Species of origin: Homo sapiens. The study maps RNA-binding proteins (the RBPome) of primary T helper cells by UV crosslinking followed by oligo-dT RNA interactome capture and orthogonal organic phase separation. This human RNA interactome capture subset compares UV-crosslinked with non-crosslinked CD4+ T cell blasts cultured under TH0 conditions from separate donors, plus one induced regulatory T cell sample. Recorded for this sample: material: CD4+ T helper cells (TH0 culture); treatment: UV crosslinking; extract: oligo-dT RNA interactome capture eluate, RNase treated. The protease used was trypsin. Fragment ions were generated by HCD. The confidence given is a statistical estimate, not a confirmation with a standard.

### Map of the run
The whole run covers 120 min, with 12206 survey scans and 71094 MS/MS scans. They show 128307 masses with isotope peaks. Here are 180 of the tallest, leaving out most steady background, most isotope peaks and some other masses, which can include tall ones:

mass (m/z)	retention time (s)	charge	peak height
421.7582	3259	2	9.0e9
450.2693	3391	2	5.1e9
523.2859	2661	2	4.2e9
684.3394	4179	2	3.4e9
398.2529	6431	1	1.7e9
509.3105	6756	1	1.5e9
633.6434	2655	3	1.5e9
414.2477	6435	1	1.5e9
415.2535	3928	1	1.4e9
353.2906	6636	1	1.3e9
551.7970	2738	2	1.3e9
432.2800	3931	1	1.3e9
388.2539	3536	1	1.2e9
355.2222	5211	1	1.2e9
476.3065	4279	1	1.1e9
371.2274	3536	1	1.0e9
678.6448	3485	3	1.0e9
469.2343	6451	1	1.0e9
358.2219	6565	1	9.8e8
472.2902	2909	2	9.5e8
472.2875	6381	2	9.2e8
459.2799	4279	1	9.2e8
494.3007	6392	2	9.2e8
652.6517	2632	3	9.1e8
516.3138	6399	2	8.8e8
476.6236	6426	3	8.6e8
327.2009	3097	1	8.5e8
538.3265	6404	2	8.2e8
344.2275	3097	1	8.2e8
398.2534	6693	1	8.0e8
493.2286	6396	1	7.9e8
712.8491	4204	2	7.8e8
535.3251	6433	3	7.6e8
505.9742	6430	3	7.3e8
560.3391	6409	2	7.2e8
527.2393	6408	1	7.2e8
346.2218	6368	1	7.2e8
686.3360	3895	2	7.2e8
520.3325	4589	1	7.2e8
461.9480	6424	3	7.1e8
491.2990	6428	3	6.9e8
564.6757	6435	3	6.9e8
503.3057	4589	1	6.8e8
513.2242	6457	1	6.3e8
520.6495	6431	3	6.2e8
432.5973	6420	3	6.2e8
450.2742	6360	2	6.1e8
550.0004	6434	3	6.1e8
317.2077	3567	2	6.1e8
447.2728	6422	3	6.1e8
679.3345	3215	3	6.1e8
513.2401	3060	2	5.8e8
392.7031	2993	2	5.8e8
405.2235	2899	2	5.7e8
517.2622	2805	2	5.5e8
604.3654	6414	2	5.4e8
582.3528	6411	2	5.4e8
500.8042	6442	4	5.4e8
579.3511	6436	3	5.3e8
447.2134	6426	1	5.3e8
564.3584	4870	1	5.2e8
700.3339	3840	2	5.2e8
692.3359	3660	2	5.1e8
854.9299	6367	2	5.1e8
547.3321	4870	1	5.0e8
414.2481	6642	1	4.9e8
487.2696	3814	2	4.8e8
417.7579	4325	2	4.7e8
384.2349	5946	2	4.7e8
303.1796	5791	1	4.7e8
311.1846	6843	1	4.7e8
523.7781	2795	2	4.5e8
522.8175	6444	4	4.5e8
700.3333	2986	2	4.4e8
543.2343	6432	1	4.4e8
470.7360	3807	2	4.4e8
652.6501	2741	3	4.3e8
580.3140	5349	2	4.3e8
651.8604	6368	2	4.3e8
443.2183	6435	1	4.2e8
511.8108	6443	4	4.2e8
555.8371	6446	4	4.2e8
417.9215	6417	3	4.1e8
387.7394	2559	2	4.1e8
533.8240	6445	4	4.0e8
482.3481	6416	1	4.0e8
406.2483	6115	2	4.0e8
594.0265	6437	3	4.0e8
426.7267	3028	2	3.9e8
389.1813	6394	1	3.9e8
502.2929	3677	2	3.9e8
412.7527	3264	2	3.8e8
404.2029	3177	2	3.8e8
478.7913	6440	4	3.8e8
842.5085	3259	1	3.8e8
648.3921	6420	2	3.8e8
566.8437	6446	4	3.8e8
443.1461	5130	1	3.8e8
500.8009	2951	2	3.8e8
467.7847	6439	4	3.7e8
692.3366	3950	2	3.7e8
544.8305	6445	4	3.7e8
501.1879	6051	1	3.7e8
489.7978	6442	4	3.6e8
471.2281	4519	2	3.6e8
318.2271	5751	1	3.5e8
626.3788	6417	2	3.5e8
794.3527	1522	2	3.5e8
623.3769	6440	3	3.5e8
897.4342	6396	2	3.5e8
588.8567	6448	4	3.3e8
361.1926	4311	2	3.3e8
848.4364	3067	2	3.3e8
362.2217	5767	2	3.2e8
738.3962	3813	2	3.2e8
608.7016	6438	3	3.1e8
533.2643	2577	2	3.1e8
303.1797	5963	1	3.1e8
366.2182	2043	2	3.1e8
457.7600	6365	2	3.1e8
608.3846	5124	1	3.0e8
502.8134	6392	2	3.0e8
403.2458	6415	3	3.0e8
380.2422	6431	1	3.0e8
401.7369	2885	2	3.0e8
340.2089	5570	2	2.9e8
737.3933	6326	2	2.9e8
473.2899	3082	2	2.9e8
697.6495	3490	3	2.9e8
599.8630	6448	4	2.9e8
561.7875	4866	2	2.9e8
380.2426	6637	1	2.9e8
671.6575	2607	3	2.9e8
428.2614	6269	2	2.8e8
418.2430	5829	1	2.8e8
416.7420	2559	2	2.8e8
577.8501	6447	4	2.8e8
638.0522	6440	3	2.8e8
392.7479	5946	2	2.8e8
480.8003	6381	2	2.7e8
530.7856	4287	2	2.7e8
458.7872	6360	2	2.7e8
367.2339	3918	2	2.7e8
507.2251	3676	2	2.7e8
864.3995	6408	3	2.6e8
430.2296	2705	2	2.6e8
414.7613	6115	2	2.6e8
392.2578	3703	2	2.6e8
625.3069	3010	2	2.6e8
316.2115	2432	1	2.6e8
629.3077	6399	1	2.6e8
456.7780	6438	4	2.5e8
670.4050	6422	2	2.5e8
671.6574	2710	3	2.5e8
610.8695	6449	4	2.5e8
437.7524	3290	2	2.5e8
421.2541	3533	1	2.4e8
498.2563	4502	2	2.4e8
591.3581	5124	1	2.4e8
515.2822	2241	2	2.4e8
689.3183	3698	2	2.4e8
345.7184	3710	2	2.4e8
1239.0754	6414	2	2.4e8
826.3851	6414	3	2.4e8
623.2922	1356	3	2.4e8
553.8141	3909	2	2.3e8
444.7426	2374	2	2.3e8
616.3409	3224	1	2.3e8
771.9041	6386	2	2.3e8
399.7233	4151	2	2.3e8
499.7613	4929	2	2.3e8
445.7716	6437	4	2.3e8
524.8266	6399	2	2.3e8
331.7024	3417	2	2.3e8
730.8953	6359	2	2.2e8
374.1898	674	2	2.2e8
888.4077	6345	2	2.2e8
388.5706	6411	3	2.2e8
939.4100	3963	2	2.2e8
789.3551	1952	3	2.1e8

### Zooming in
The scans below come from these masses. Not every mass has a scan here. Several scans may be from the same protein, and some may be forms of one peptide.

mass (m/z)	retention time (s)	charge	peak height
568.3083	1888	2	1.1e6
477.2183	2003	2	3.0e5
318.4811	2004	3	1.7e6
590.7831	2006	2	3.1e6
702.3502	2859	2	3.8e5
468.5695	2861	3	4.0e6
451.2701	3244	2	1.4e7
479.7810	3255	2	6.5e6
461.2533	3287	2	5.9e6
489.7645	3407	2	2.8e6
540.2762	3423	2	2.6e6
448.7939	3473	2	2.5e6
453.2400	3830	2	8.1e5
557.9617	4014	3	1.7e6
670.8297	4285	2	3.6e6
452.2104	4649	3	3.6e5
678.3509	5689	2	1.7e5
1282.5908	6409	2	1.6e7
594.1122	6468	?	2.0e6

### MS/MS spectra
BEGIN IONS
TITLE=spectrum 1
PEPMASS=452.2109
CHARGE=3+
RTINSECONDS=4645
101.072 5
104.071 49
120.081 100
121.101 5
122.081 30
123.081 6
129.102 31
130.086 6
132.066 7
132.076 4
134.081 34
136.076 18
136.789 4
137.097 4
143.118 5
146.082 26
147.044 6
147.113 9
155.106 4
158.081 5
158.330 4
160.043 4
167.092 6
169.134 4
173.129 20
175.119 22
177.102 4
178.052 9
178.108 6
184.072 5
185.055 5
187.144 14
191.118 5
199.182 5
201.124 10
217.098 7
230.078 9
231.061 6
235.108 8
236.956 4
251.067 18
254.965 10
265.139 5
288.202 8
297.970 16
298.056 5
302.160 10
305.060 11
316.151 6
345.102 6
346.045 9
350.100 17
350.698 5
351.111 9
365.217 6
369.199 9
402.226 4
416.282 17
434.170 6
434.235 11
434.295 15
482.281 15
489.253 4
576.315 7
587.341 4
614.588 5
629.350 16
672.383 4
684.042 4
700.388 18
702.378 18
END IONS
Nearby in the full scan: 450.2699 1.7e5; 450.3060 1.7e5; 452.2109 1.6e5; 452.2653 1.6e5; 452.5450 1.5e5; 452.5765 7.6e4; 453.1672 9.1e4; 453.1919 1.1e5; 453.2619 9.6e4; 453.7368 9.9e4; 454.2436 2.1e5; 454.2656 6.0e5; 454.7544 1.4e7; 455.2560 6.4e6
Candidate peptides:
#1 FDDNYAFLH[Carbamidomethyl]R | 75%
Protein: DNA dC->dU-editing enzyme APOBEC-3F (APOBEC3F, Q8IUX4), if the peptide is right
Assignments:
  120.081 imm(F)
  136.076 imm(Y)
  175.119 y1
  235.108 a2
  345.102 internal DDN
  350.698 y5++
  369.199 y2
  482.281 y3
  489.253 y7++
  629.350 y4
  700.388 y5

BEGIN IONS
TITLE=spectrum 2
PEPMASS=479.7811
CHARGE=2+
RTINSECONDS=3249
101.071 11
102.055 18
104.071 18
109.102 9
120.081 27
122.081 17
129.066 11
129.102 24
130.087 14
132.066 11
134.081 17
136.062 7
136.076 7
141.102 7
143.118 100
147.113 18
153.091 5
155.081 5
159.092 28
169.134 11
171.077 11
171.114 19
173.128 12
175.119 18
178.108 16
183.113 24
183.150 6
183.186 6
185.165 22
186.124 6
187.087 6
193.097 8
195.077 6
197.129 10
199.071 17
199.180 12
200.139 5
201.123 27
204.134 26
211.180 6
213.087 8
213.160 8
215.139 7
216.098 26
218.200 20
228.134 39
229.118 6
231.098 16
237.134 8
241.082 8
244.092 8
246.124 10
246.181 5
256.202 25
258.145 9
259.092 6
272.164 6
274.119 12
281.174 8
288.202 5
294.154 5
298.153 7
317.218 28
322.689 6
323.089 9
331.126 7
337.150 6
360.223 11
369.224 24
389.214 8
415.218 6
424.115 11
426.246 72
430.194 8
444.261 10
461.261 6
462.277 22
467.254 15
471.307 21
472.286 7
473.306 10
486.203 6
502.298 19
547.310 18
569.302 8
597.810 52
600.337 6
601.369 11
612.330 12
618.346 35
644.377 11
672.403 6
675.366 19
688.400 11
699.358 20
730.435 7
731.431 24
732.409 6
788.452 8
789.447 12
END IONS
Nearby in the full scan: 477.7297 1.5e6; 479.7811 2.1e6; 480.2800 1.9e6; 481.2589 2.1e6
Candidate peptides: unassigned

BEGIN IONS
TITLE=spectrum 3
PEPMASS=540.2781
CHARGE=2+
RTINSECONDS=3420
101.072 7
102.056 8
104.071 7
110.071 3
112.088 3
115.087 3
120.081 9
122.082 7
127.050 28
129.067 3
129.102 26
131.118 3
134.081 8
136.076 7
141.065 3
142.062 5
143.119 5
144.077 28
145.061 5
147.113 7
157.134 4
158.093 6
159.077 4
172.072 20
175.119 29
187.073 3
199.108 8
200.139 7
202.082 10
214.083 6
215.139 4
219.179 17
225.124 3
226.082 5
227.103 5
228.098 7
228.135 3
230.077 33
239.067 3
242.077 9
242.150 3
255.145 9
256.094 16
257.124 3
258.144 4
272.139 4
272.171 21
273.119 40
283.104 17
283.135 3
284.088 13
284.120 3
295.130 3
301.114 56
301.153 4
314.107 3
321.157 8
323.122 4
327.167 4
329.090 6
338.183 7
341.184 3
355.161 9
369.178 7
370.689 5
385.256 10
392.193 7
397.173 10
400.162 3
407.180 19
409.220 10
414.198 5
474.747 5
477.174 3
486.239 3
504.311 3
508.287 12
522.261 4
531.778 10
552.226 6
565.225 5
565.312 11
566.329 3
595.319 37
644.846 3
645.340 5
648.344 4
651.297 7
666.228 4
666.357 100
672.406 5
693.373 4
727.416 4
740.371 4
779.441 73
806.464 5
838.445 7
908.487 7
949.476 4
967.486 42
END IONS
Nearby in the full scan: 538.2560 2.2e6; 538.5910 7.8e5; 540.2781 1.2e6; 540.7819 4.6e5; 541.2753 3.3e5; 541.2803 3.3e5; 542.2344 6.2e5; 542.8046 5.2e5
Candidate peptides:
#1 [Carbamidomethyl]-NEIASVAYR | 80%
Protein: Eukaryotic translation initiation factor 3 subunit D (EIF3D, O15371), if the peptide is right
Assignments:
  102.056 imm(E)
  112.088 imm(R-NH3)
  136.076 imm(Y)
  141.065 internal AS-H2O
  144.077 a1
  158.093 y1-NH3
  159.077 internal AS
  172.072 b1
  175.119 y1
  258.144 internal ASV
  273.119 a2
  283.104 b2-H2O
  284.088 b2-NH3
  301.114 b2
  321.157 y2-NH3
  338.183 y2
  392.193 y3-NH3
  397.173 b3-NH3
  409.220 y3
  414.198 b3
  508.287 y4
  595.319 y5
  648.344 y6-H2O
  666.357 y6
  779.441 y7
  908.487 y8

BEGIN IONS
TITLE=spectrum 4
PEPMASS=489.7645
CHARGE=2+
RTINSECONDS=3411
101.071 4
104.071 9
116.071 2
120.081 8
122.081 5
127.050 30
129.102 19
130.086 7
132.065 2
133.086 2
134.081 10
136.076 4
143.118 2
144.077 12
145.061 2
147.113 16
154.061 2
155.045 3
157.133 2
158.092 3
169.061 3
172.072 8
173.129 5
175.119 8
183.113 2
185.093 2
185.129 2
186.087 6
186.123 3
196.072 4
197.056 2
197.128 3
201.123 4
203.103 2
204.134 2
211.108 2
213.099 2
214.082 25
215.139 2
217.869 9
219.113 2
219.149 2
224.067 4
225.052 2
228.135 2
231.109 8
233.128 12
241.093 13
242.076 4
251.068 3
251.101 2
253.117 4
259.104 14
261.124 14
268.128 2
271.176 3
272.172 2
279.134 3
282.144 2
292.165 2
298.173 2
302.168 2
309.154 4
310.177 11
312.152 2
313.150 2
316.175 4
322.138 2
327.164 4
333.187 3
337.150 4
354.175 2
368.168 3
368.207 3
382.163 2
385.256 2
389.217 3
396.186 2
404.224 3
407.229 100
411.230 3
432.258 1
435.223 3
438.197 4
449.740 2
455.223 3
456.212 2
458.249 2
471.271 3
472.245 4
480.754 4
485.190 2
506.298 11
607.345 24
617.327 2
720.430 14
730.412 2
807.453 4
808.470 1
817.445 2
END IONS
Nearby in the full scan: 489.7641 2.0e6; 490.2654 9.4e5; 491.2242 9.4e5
Candidate peptides:
#1 [Carbamidomethyl]-NSITVPYK | 85%
Protein: Transcriptional activator protein Pur-alpha (PURA, Q00577)
Assignments:
  129.102 y1-H2O
  130.086 y1-NH3
  136.076 imm(Y)
  144.077 a1
  147.113 y1
  172.072 b1
  173.129 internal SI-CO
  183.113 internal SI-H2O
  197.128 internal VP
  201.123 internal SI
  215.139 internal IT
  231.109 a2
  233.128 internal PY-CO
  241.093 b2-H2O
  242.076 b2-NH3
  259.104 b2
  261.124 internal PY
  292.165 y2-H2O
  310.177 y2
  354.175 b3-H2O
  389.217 y3-H2O
  407.229 y3
  455.223 b4-H2O
  456.212 b4-NH3
  506.298 y4
  607.345 y5
  720.430 y6

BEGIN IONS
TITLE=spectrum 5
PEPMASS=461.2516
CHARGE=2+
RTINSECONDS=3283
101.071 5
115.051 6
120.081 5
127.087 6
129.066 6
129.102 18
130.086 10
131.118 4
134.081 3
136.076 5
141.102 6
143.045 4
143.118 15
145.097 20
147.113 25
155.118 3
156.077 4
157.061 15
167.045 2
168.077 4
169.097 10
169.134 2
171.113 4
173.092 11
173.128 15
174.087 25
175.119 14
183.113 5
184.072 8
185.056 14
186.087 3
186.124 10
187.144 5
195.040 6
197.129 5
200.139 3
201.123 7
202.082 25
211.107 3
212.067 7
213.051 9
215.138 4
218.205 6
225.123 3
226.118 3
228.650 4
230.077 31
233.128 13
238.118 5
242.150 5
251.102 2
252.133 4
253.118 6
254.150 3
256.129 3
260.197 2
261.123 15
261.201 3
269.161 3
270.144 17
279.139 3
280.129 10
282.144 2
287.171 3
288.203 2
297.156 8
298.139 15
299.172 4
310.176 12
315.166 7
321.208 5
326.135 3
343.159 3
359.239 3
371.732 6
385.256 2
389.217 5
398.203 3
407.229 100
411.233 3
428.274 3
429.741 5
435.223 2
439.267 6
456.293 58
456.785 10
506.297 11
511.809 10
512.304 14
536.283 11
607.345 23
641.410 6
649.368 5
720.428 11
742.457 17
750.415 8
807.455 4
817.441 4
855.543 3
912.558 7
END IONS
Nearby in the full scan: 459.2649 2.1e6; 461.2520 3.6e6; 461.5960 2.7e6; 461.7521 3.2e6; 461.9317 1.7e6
Against scan 4, the neutral mass is about 57.03 Da lighter. Recurring here: scan 4's y1, y2, y3, y4, y5 and y6. Shifted by that mass: scan 4's b2 to 202.082.
Candidate peptides:
#1 NSITVPYK | 90%
Protein: Transcriptional activator protein Pur-alpha (PURA, Q00577)
Assignments:
  129.102 y1-H2O
  130.086 y1-NH3
  136.076 imm(Y)
  147.113 y1
  174.087 a2
  184.072 b2-H2O
  185.056 b2-NH3
  202.082 b2
  287.171 a3
  297.156 b3-H2O
  298.139 b3-NH3
  310.176 y2
  315.166 b3
  389.217 y3-H2O
  398.203 b4-H2O
  407.229 y3
  506.297 y4
  607.345 y5
  720.428 y6
  807.455 y7

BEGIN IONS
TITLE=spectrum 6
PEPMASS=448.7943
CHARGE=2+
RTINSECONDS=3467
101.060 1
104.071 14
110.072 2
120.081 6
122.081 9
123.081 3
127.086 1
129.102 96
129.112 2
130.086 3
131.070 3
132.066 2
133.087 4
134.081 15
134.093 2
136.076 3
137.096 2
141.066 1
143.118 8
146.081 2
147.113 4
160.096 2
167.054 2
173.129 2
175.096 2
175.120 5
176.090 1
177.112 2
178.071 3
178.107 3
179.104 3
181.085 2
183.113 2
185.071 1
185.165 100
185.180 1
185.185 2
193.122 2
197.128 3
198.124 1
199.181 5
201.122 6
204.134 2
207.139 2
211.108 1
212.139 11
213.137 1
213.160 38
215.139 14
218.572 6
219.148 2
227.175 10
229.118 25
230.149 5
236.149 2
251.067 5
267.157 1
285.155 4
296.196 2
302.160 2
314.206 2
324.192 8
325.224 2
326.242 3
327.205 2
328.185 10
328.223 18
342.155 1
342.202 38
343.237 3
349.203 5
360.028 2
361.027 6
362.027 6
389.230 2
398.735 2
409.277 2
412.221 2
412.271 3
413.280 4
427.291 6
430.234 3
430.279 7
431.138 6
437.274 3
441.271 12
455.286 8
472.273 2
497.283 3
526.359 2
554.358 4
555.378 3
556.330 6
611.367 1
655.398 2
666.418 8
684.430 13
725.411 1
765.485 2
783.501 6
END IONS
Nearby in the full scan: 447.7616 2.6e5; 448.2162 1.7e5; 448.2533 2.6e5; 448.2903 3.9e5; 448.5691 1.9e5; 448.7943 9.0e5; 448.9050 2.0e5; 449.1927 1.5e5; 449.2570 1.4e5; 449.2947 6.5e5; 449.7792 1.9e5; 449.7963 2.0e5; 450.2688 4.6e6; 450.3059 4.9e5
Candidate peptides:
#1 LDVLLT[Dehydrated]LK | 30%
Protein: IQ motif and ubiquitin-like domain-containing protein (IQUB, Q8NA54), if the peptide is right
Assignments:
  129.102 y1-H2O
  130.086 y1-NH3
  147.113 y1
  201.122 a2
  211.108 b2-H2O
  229.118 b2
  325.224 y3-H2O
  328.185 b3
  343.237 y3
  413.280 a4
  441.271 b4
  526.359 a5
  554.358 b5
  765.485 y7-H2O
  783.501 y7

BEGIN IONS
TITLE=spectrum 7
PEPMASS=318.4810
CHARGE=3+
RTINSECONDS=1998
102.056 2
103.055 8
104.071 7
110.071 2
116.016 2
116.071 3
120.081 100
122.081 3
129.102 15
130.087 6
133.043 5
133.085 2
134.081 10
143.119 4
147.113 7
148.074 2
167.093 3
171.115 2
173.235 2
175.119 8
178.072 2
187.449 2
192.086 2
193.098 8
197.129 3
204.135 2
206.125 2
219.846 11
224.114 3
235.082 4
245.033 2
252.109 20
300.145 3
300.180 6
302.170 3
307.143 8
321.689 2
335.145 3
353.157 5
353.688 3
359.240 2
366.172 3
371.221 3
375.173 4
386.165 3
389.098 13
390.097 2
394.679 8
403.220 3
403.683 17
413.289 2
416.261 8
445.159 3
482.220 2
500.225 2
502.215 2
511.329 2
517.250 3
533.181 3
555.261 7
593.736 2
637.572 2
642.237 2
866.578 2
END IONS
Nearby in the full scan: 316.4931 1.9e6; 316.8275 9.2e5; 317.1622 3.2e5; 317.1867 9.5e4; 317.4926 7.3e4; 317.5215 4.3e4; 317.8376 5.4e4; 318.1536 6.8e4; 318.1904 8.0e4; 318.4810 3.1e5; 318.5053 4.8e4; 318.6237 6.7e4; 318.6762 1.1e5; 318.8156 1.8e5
Candidate peptides:
#1 FGH[Carbamidomethyl]TFC[Carbamidomethyl]K | 85%
Protein: Transcriptional activator protein Pur-alpha (PURA, Q00577)
Assignments:
  110.071 imm(H)
  120.081 imm(F)
  129.102 y1-H2O
  130.087 y1-NH3
  133.043 imm(C(cam))
  147.113 y1
  224.114 internal GH[Carbamidomethyl]-CO
  252.109 internal GH[Carbamidomethyl]
  307.143 y2
  335.145 internal GH[Carbamidomethyl]T-H2O
  353.157 internal GH[Carbamidomethyl]T
  366.172 y5-H2O++
  375.173 y5++
  394.679 y6-H2O++
  403.683 y6++
  482.220 b4-H2O
  500.225 b4
  555.261 y4

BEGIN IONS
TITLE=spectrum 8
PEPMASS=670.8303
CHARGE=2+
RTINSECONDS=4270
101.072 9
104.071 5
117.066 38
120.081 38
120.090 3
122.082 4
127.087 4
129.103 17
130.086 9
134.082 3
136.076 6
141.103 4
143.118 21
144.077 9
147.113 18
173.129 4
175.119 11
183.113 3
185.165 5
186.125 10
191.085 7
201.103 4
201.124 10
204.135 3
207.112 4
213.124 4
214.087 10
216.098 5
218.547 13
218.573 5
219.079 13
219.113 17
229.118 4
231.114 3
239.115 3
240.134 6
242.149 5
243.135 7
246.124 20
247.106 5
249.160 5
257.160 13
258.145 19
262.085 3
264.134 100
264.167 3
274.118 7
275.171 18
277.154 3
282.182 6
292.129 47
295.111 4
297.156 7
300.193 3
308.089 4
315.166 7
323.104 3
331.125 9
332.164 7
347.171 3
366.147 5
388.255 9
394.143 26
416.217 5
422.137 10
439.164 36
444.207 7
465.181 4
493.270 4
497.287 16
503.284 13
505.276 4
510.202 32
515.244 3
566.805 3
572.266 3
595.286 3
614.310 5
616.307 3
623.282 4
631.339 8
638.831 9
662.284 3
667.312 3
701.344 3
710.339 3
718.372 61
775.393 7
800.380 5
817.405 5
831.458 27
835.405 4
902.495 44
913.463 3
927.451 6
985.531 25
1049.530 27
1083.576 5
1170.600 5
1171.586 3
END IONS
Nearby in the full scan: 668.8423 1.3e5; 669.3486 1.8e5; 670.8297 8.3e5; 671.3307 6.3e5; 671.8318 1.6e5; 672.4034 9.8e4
Candidate peptides:
#1 [Carbamidomethyl]-SFM[Oxidation]ALSQDIQK | 75%
Protein: Caprin-1 (CAPRIN1, Q14444), if the peptide is right
Assignments:
  101.072 imm(Q)
  117.066 a1
  120.081 imm(F)
  129.103 y1-H2O
  130.086 y1-NH3
  147.113 y1
  173.129 internal LS-CO
  183.113 internal LS-H2O
  191.085 internal M[Oxidation]A-CO
  201.124 internal LS
  216.098 internal SQ
  219.079 internal M[Oxidation]A
  229.118 internal DI
  242.149 internal IQ
  257.160 y2-H2O
  258.145 y2-NH3
  264.134 a2
  274.118 b2-H2O
  275.171 y2
  292.129 b2
  295.111 internal FM[Oxidation]
  331.125 internal SQD
  332.164 internal M[Oxidation]AL
  366.147 internal FM[Oxidation]A
  388.255 y3
  439.164 b3
  444.207 internal LSQD
  503.284 y4
  510.202 b4
  614.310 y5-NH3
  623.282 b5
  631.339 y5
  638.831 precursor-CH4SO++
  701.344 y6-NH3
  718.372 y6
  831.458 y7
  902.495 y8
  985.531 y9-CH4SO
  1049.530 y9

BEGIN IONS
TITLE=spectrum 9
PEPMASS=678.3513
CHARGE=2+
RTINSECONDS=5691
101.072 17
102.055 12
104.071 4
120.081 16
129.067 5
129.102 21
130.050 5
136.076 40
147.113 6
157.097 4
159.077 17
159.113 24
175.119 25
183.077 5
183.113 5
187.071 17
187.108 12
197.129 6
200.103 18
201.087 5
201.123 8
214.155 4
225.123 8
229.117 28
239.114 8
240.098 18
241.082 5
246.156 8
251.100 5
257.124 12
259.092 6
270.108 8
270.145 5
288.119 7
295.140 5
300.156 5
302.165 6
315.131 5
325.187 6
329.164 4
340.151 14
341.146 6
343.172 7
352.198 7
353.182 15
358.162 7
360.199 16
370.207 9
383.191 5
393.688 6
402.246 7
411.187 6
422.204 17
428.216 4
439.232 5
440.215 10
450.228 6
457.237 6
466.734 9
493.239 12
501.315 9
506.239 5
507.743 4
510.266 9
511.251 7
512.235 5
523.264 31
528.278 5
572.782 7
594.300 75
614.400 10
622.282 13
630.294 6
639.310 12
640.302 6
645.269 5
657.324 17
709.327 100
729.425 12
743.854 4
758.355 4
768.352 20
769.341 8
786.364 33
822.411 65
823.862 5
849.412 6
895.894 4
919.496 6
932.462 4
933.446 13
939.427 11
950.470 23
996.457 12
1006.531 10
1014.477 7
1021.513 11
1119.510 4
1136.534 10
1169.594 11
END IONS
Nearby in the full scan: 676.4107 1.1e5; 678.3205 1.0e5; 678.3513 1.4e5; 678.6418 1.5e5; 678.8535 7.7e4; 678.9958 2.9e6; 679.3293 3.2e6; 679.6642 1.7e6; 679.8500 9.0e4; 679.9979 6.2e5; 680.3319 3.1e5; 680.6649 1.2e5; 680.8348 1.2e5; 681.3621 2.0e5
Candidate peptides:
#1 SVYSW[Trp->Kynurenin]DIVVQR | 40%
Protein: Eukaryotic translation initiation factor 3 subunit D (EIF3D, O15371), if the peptide is right
Assignments:
  101.072 imm(Q)
  136.076 imm(Y)
  159.113 a2
  175.119 y1
  187.108 b2
  402.246 y3
  501.315 y4
  614.400 y5
  729.425 y6
  919.496 y7
  1006.531 y8
  1169.594 y9

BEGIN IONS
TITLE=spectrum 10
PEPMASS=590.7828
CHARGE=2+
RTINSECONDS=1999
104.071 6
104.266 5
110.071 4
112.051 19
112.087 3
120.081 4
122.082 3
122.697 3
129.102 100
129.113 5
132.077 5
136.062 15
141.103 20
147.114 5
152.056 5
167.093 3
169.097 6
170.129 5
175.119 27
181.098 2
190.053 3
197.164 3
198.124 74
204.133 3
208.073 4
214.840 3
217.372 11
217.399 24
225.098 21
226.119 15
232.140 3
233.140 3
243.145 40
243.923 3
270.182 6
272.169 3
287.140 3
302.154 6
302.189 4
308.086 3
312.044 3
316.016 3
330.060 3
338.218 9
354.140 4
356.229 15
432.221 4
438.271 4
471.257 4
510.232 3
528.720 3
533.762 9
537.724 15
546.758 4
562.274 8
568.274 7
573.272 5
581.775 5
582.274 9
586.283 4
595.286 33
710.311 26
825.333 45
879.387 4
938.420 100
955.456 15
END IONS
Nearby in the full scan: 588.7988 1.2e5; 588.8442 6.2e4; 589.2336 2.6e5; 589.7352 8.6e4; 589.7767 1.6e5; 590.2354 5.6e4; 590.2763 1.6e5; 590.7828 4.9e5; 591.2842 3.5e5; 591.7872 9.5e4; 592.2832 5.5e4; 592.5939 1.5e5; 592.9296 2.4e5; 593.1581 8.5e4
Candidate peptides:
#1 [Carbamidomethyl]-GKLDDYQER | 50%
#2 GK[Carbamidomethyl]LDDYQER | 15%
Same sequence; the site is what is uncertain.
Protein: Caprin-1 (CAPRIN1, Q14444), if the peptide is right
Assignments, taking the likeliest candidate:
  112.087 imm(R-NH3)
  129.113 imm(R)
  175.119 y1
  226.119 b2-NH3
  243.145 b2
  338.218 b3-H2O
  356.229 b3
  432.221 y3
  471.257 b4
  533.762 y8++
  568.274 b5-H2O
  581.775 precursor-H2O++
  582.274 precursor-NH3++
  586.283 b5
  595.286 y4
  710.311 y5
  825.333 y6
  938.420 y7

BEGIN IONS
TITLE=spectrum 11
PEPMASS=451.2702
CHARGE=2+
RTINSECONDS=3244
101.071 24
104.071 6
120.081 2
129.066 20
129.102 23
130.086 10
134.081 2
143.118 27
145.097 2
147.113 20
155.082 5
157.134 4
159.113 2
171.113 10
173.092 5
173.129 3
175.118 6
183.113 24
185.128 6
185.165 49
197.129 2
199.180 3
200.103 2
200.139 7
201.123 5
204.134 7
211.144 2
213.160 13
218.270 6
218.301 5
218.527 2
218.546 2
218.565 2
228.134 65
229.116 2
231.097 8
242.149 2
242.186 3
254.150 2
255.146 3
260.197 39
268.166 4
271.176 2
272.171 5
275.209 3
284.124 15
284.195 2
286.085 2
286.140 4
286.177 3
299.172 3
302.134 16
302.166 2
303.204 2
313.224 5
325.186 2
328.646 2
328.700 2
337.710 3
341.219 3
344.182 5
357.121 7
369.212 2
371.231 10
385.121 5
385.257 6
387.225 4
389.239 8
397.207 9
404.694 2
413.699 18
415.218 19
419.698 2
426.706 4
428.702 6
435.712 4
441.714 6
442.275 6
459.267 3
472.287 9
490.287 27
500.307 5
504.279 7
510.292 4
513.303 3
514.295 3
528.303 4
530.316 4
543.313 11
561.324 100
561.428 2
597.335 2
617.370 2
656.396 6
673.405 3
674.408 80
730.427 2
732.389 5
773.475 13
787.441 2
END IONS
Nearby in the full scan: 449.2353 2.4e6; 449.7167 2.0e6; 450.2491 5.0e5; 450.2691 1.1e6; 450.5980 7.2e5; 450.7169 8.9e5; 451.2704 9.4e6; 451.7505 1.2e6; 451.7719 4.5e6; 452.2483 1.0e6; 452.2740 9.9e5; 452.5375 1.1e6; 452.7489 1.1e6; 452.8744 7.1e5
Candidate peptides:
#1 GAVIATELK | 99%
Protein: Eukaryotic translation initiation factor 3 subunit D (EIF3D, O15371)
Assignments:
  101.071 a2
  129.066 b2
  129.102 y1-H2O
  130.086 y1-NH3
  143.118 internal AV-CO
  145.097 internal AT-CO
  147.113 y1
  155.082 internal AT-H2O
  157.134 internal IA-CO
  171.113 internal AV
  173.092 internal AT
  185.128 internal IA
  185.165 internal VI-CO
  200.139 a3
  213.160 internal VI
  228.134 b3
  231.097 internal TE
  242.186 y2-H2O
  260.197 y2
  268.166 internal IAT-H2O
  284.124 internal ATE-H2O
  284.195 internal AVI
  286.177 internal IAT
  302.134 internal ATE
  313.224 a4
  328.700 y6-H2O++
  337.710 y6++
  341.219 b4
  344.182 internal TEL
  371.231 y3-H2O
  389.239 y3
  415.218 internal IATE
  490.287 y4
  513.303 b6
  543.313 y5-H2O
  561.324 y5
  656.396 y6-H2O
  674.408 y6
  773.475 y7

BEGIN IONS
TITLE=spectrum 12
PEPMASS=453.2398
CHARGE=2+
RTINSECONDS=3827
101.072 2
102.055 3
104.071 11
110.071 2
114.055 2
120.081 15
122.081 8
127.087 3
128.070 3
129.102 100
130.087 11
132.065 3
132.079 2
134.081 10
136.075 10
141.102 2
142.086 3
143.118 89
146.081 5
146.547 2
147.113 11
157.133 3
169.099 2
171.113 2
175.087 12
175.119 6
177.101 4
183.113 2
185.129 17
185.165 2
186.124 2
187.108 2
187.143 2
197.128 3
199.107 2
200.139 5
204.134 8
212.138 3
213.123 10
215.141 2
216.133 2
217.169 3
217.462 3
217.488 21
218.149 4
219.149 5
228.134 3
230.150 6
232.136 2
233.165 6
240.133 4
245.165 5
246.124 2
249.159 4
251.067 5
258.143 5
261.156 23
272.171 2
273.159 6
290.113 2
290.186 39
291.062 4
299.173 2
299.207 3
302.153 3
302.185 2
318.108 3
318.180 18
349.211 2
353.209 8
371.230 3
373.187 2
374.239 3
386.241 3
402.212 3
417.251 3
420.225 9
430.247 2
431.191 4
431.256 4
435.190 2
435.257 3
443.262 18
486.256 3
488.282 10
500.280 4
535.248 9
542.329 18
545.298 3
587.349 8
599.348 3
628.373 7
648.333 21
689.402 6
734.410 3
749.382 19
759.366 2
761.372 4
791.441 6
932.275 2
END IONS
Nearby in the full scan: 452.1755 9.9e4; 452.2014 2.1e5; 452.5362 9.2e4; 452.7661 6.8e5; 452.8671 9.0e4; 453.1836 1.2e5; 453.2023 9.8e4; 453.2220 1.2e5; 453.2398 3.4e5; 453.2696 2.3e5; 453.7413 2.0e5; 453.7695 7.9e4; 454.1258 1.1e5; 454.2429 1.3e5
Candidate peptides:
#1 KELDSWK | 70%
Protein: von Willebrand factor A domain-containing protein 8 (VWA8, A3KMH1), if the peptide is right
Assignments:
  102.055 imm(E)
  129.102 y1-H2O
  130.087 y1-NH3
  147.113 y1
  230.150 a2
  240.133 b2-H2O
  258.143 b2
  371.230 b3
  402.212 y3-H2O
  420.225 y3
  486.256 b4
  535.248 y4
  648.333 y5
  759.366 b6

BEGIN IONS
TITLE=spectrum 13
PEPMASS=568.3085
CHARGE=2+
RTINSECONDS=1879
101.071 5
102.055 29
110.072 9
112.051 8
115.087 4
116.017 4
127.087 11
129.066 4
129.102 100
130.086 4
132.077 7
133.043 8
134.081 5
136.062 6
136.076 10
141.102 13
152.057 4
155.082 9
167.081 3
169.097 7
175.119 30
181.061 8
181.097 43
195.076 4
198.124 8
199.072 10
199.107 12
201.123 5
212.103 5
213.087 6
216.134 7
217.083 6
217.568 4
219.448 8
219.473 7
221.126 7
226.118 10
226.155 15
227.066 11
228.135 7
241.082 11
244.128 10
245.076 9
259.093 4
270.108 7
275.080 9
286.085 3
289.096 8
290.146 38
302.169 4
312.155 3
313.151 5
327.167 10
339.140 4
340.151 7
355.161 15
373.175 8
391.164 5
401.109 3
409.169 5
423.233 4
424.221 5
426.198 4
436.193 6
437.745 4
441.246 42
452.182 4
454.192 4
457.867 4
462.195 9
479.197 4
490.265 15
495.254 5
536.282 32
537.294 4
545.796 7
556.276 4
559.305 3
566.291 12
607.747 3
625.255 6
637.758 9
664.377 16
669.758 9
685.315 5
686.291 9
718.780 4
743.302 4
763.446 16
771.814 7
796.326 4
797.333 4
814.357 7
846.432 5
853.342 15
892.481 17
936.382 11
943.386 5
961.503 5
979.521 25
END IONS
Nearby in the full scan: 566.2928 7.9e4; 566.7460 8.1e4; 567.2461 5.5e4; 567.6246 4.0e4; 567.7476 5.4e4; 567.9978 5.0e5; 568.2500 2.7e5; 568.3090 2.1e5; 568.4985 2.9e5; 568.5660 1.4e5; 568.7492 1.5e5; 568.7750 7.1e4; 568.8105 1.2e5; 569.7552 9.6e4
Candidate peptides:
#1 [Carbamidomethyl]-VSEVKPTYR | 70%
Protein: Transcriptional activator protein Pur-alpha (PURA, Q00577), if the peptide is right
Assignments:
  102.055 imm(E)
  129.102 a1
  136.076 imm(Y)
  175.119 y1
  216.134 a2
  226.118 b2-H2O
  244.128 b2
  355.161 b3-H2O
  373.175 b3
  437.745 y7-H2O++
  490.265 y8++
  536.282 y4
  559.305 precursor-H2O++
  664.377 y5
  763.446 y6
  892.481 y7
  961.503 b8
  979.521 y8

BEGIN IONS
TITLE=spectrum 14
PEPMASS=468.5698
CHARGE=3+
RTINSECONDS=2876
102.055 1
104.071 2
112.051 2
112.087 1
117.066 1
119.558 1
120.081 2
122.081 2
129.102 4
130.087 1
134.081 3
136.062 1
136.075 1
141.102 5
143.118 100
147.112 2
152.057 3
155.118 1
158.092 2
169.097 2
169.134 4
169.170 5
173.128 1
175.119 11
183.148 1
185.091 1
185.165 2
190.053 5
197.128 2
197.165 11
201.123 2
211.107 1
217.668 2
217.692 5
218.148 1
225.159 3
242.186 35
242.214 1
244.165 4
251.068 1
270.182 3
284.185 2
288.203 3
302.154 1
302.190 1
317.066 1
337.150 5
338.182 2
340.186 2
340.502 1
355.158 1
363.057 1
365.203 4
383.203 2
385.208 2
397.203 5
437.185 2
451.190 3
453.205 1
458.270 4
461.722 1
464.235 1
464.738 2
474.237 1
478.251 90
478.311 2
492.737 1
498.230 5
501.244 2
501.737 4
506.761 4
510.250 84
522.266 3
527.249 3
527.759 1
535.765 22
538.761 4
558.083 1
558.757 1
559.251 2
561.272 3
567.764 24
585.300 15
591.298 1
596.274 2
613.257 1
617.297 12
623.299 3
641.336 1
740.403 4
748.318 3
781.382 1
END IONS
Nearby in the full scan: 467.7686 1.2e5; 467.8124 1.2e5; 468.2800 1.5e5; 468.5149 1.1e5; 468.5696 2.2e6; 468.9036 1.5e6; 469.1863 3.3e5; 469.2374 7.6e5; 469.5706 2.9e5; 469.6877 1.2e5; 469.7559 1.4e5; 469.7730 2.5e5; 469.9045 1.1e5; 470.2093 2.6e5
Candidate peptides:
#1 [Carbamidomethyl]-LVDPERDM[Oxidation]SLR | 90%
Protein: Caprin-1 (CAPRIN1, Q14444)
Assignments:
  102.055 imm(E)
  112.087 imm(R-NH3)
  143.118 a1
  158.092 y1-NH3
  173.128 internal SL-CO
  175.119 y1
  201.123 internal SL
  242.186 a2
  270.182 b2
  288.203 y2
  340.502 y8+++
  365.203 y6-CH4SO++
  383.203 internal PER
  385.208 b3
  397.203 y6++
  453.205 y7-NH3++
  458.270 y4-CH4SO
  461.722 y7++
  478.251 y8-CH4SO++
  498.230 internal DPER
  501.244 y8-H2O++
  501.737 y8-NH3++
  510.250 y8++
  522.266 y4
  535.765 y9-CH4SO++
  558.757 b9++
  559.251 y9-NH3++
  567.764 y9++
  585.300 y10-CH4SO++
  617.297 y10++

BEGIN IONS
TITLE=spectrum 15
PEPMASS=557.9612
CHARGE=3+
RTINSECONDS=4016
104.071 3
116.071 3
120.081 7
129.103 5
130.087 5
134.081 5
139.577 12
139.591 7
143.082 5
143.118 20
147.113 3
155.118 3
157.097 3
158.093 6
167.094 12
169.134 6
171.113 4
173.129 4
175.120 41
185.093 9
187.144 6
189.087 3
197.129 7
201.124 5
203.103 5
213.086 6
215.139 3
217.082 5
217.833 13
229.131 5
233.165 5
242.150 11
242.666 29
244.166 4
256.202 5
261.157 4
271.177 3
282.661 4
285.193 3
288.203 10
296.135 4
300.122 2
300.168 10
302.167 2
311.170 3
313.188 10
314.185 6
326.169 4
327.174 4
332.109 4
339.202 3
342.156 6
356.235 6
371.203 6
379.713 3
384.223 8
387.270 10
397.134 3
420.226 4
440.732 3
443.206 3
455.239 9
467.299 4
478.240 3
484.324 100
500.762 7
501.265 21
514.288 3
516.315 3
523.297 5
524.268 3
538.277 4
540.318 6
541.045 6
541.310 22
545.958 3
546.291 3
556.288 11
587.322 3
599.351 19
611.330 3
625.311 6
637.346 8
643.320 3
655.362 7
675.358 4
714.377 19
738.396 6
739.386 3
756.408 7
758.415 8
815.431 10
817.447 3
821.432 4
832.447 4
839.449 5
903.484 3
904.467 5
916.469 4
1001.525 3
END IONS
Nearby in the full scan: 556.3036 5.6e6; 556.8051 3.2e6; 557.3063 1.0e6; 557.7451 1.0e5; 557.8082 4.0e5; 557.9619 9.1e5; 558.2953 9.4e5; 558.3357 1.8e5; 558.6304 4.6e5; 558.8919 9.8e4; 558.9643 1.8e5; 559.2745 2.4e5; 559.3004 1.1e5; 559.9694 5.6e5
Candidate peptides:
#1 [Carbamidomethyl]-IFHTVTTTDDPVIR | 55%
#2 IFH[Carbamidomethyl]TVTTTDDPVIR | 20%
Same sequence; the site is what is uncertain.
Protein: Eukaryotic translation initiation factor 3 subunit D (EIF3D, O15371), if the peptide is right
Assignments, taking the likeliest candidate:
  120.081 imm(F)
  143.118 a1
  158.093 y1-NH3
  169.134 internal PV-CO
  171.113 b1
  173.129 internal TV-CO
  175.120 y1
  185.093 internal DP-CO
  189.087 internal TD-CO
  197.129 internal PV
  201.124 internal TV
  203.103 internal TT
  213.086 internal DP
  217.082 internal TD
  242.666 y4++
  271.177 y2-NH3
  288.203 y2
  300.168 b2-H2O
  332.109 internal TDD
  387.270 y3
  420.226 b7-H2O++
  455.239 b3
  467.299 y4-NH3
  484.324 y4
  538.277 b4-H2O
  556.288 b4
  599.351 y5
  637.346 b5-H2O
  655.362 b5
  714.377 y6
  738.396 b6-H2O
  756.408 b6
  815.431 y7
  839.449 b7-H2O
  916.469 y8

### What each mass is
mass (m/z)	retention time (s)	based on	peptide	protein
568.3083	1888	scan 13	[Carbamidomethyl]-VSEVKPTYR (uncertain)	PURA, if the peptide is right
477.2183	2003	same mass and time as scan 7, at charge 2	FGH[Carbamidomethyl]TFC[Carbamidomethyl]K	PURA
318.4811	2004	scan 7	FGH[Carbamidomethyl]TFC[Carbamidomethyl]K	PURA
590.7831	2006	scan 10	[Carbamidomethyl]-GKLDDYQER (uncertain)	CAPRIN1, if the peptide is right
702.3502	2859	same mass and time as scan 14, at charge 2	[Carbamidomethyl]-LVDPERDM[Oxidation]SLR	CAPRIN1
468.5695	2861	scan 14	[Carbamidomethyl]-LVDPERDM[Oxidation]SLR	CAPRIN1
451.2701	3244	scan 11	GAVIATELK	EIF3D
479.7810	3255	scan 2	unknown	-
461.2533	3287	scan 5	NSITVPYK	PURA
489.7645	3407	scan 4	[Carbamidomethyl]-NSITVPYK	PURA
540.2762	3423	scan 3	[Carbamidomethyl]-NEIASVAYR (uncertain)	EIF3D, if the peptide is right
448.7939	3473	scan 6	LDVLLT[Dehydrated]LK (only a guess)	IQUB, if the peptide is right
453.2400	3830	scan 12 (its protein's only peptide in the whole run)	KELDSWK (uncertain)	VWA8, if the peptide is right (rests on one peptide)
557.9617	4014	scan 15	[Carbamidomethyl]-IFHTVTTTDDPVIR (uncertain)	EIF3D, if the peptide is right
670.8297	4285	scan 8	[Carbamidomethyl]-SFM[Oxidation]ALSQDIQK (uncertain)	CAPRIN1, if the peptide is right
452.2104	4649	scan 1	FDDNYAFLH[Carbamidomethyl]R (uncertain)	APOBEC3F, if the peptide is right
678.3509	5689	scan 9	SVYSW[Trp->Kynurenin]DIVVQR (only a guess)	EIF3D, if the peptide is right
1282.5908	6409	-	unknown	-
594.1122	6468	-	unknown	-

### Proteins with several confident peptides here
- Scans 4, 5 and 7: 2 peptides of Transcriptional activator protein Pur-alpha (PURA, Q00577). These scans cover residues 255-262 and 267-273 of its 322 residues. Scan 13 may belong here too.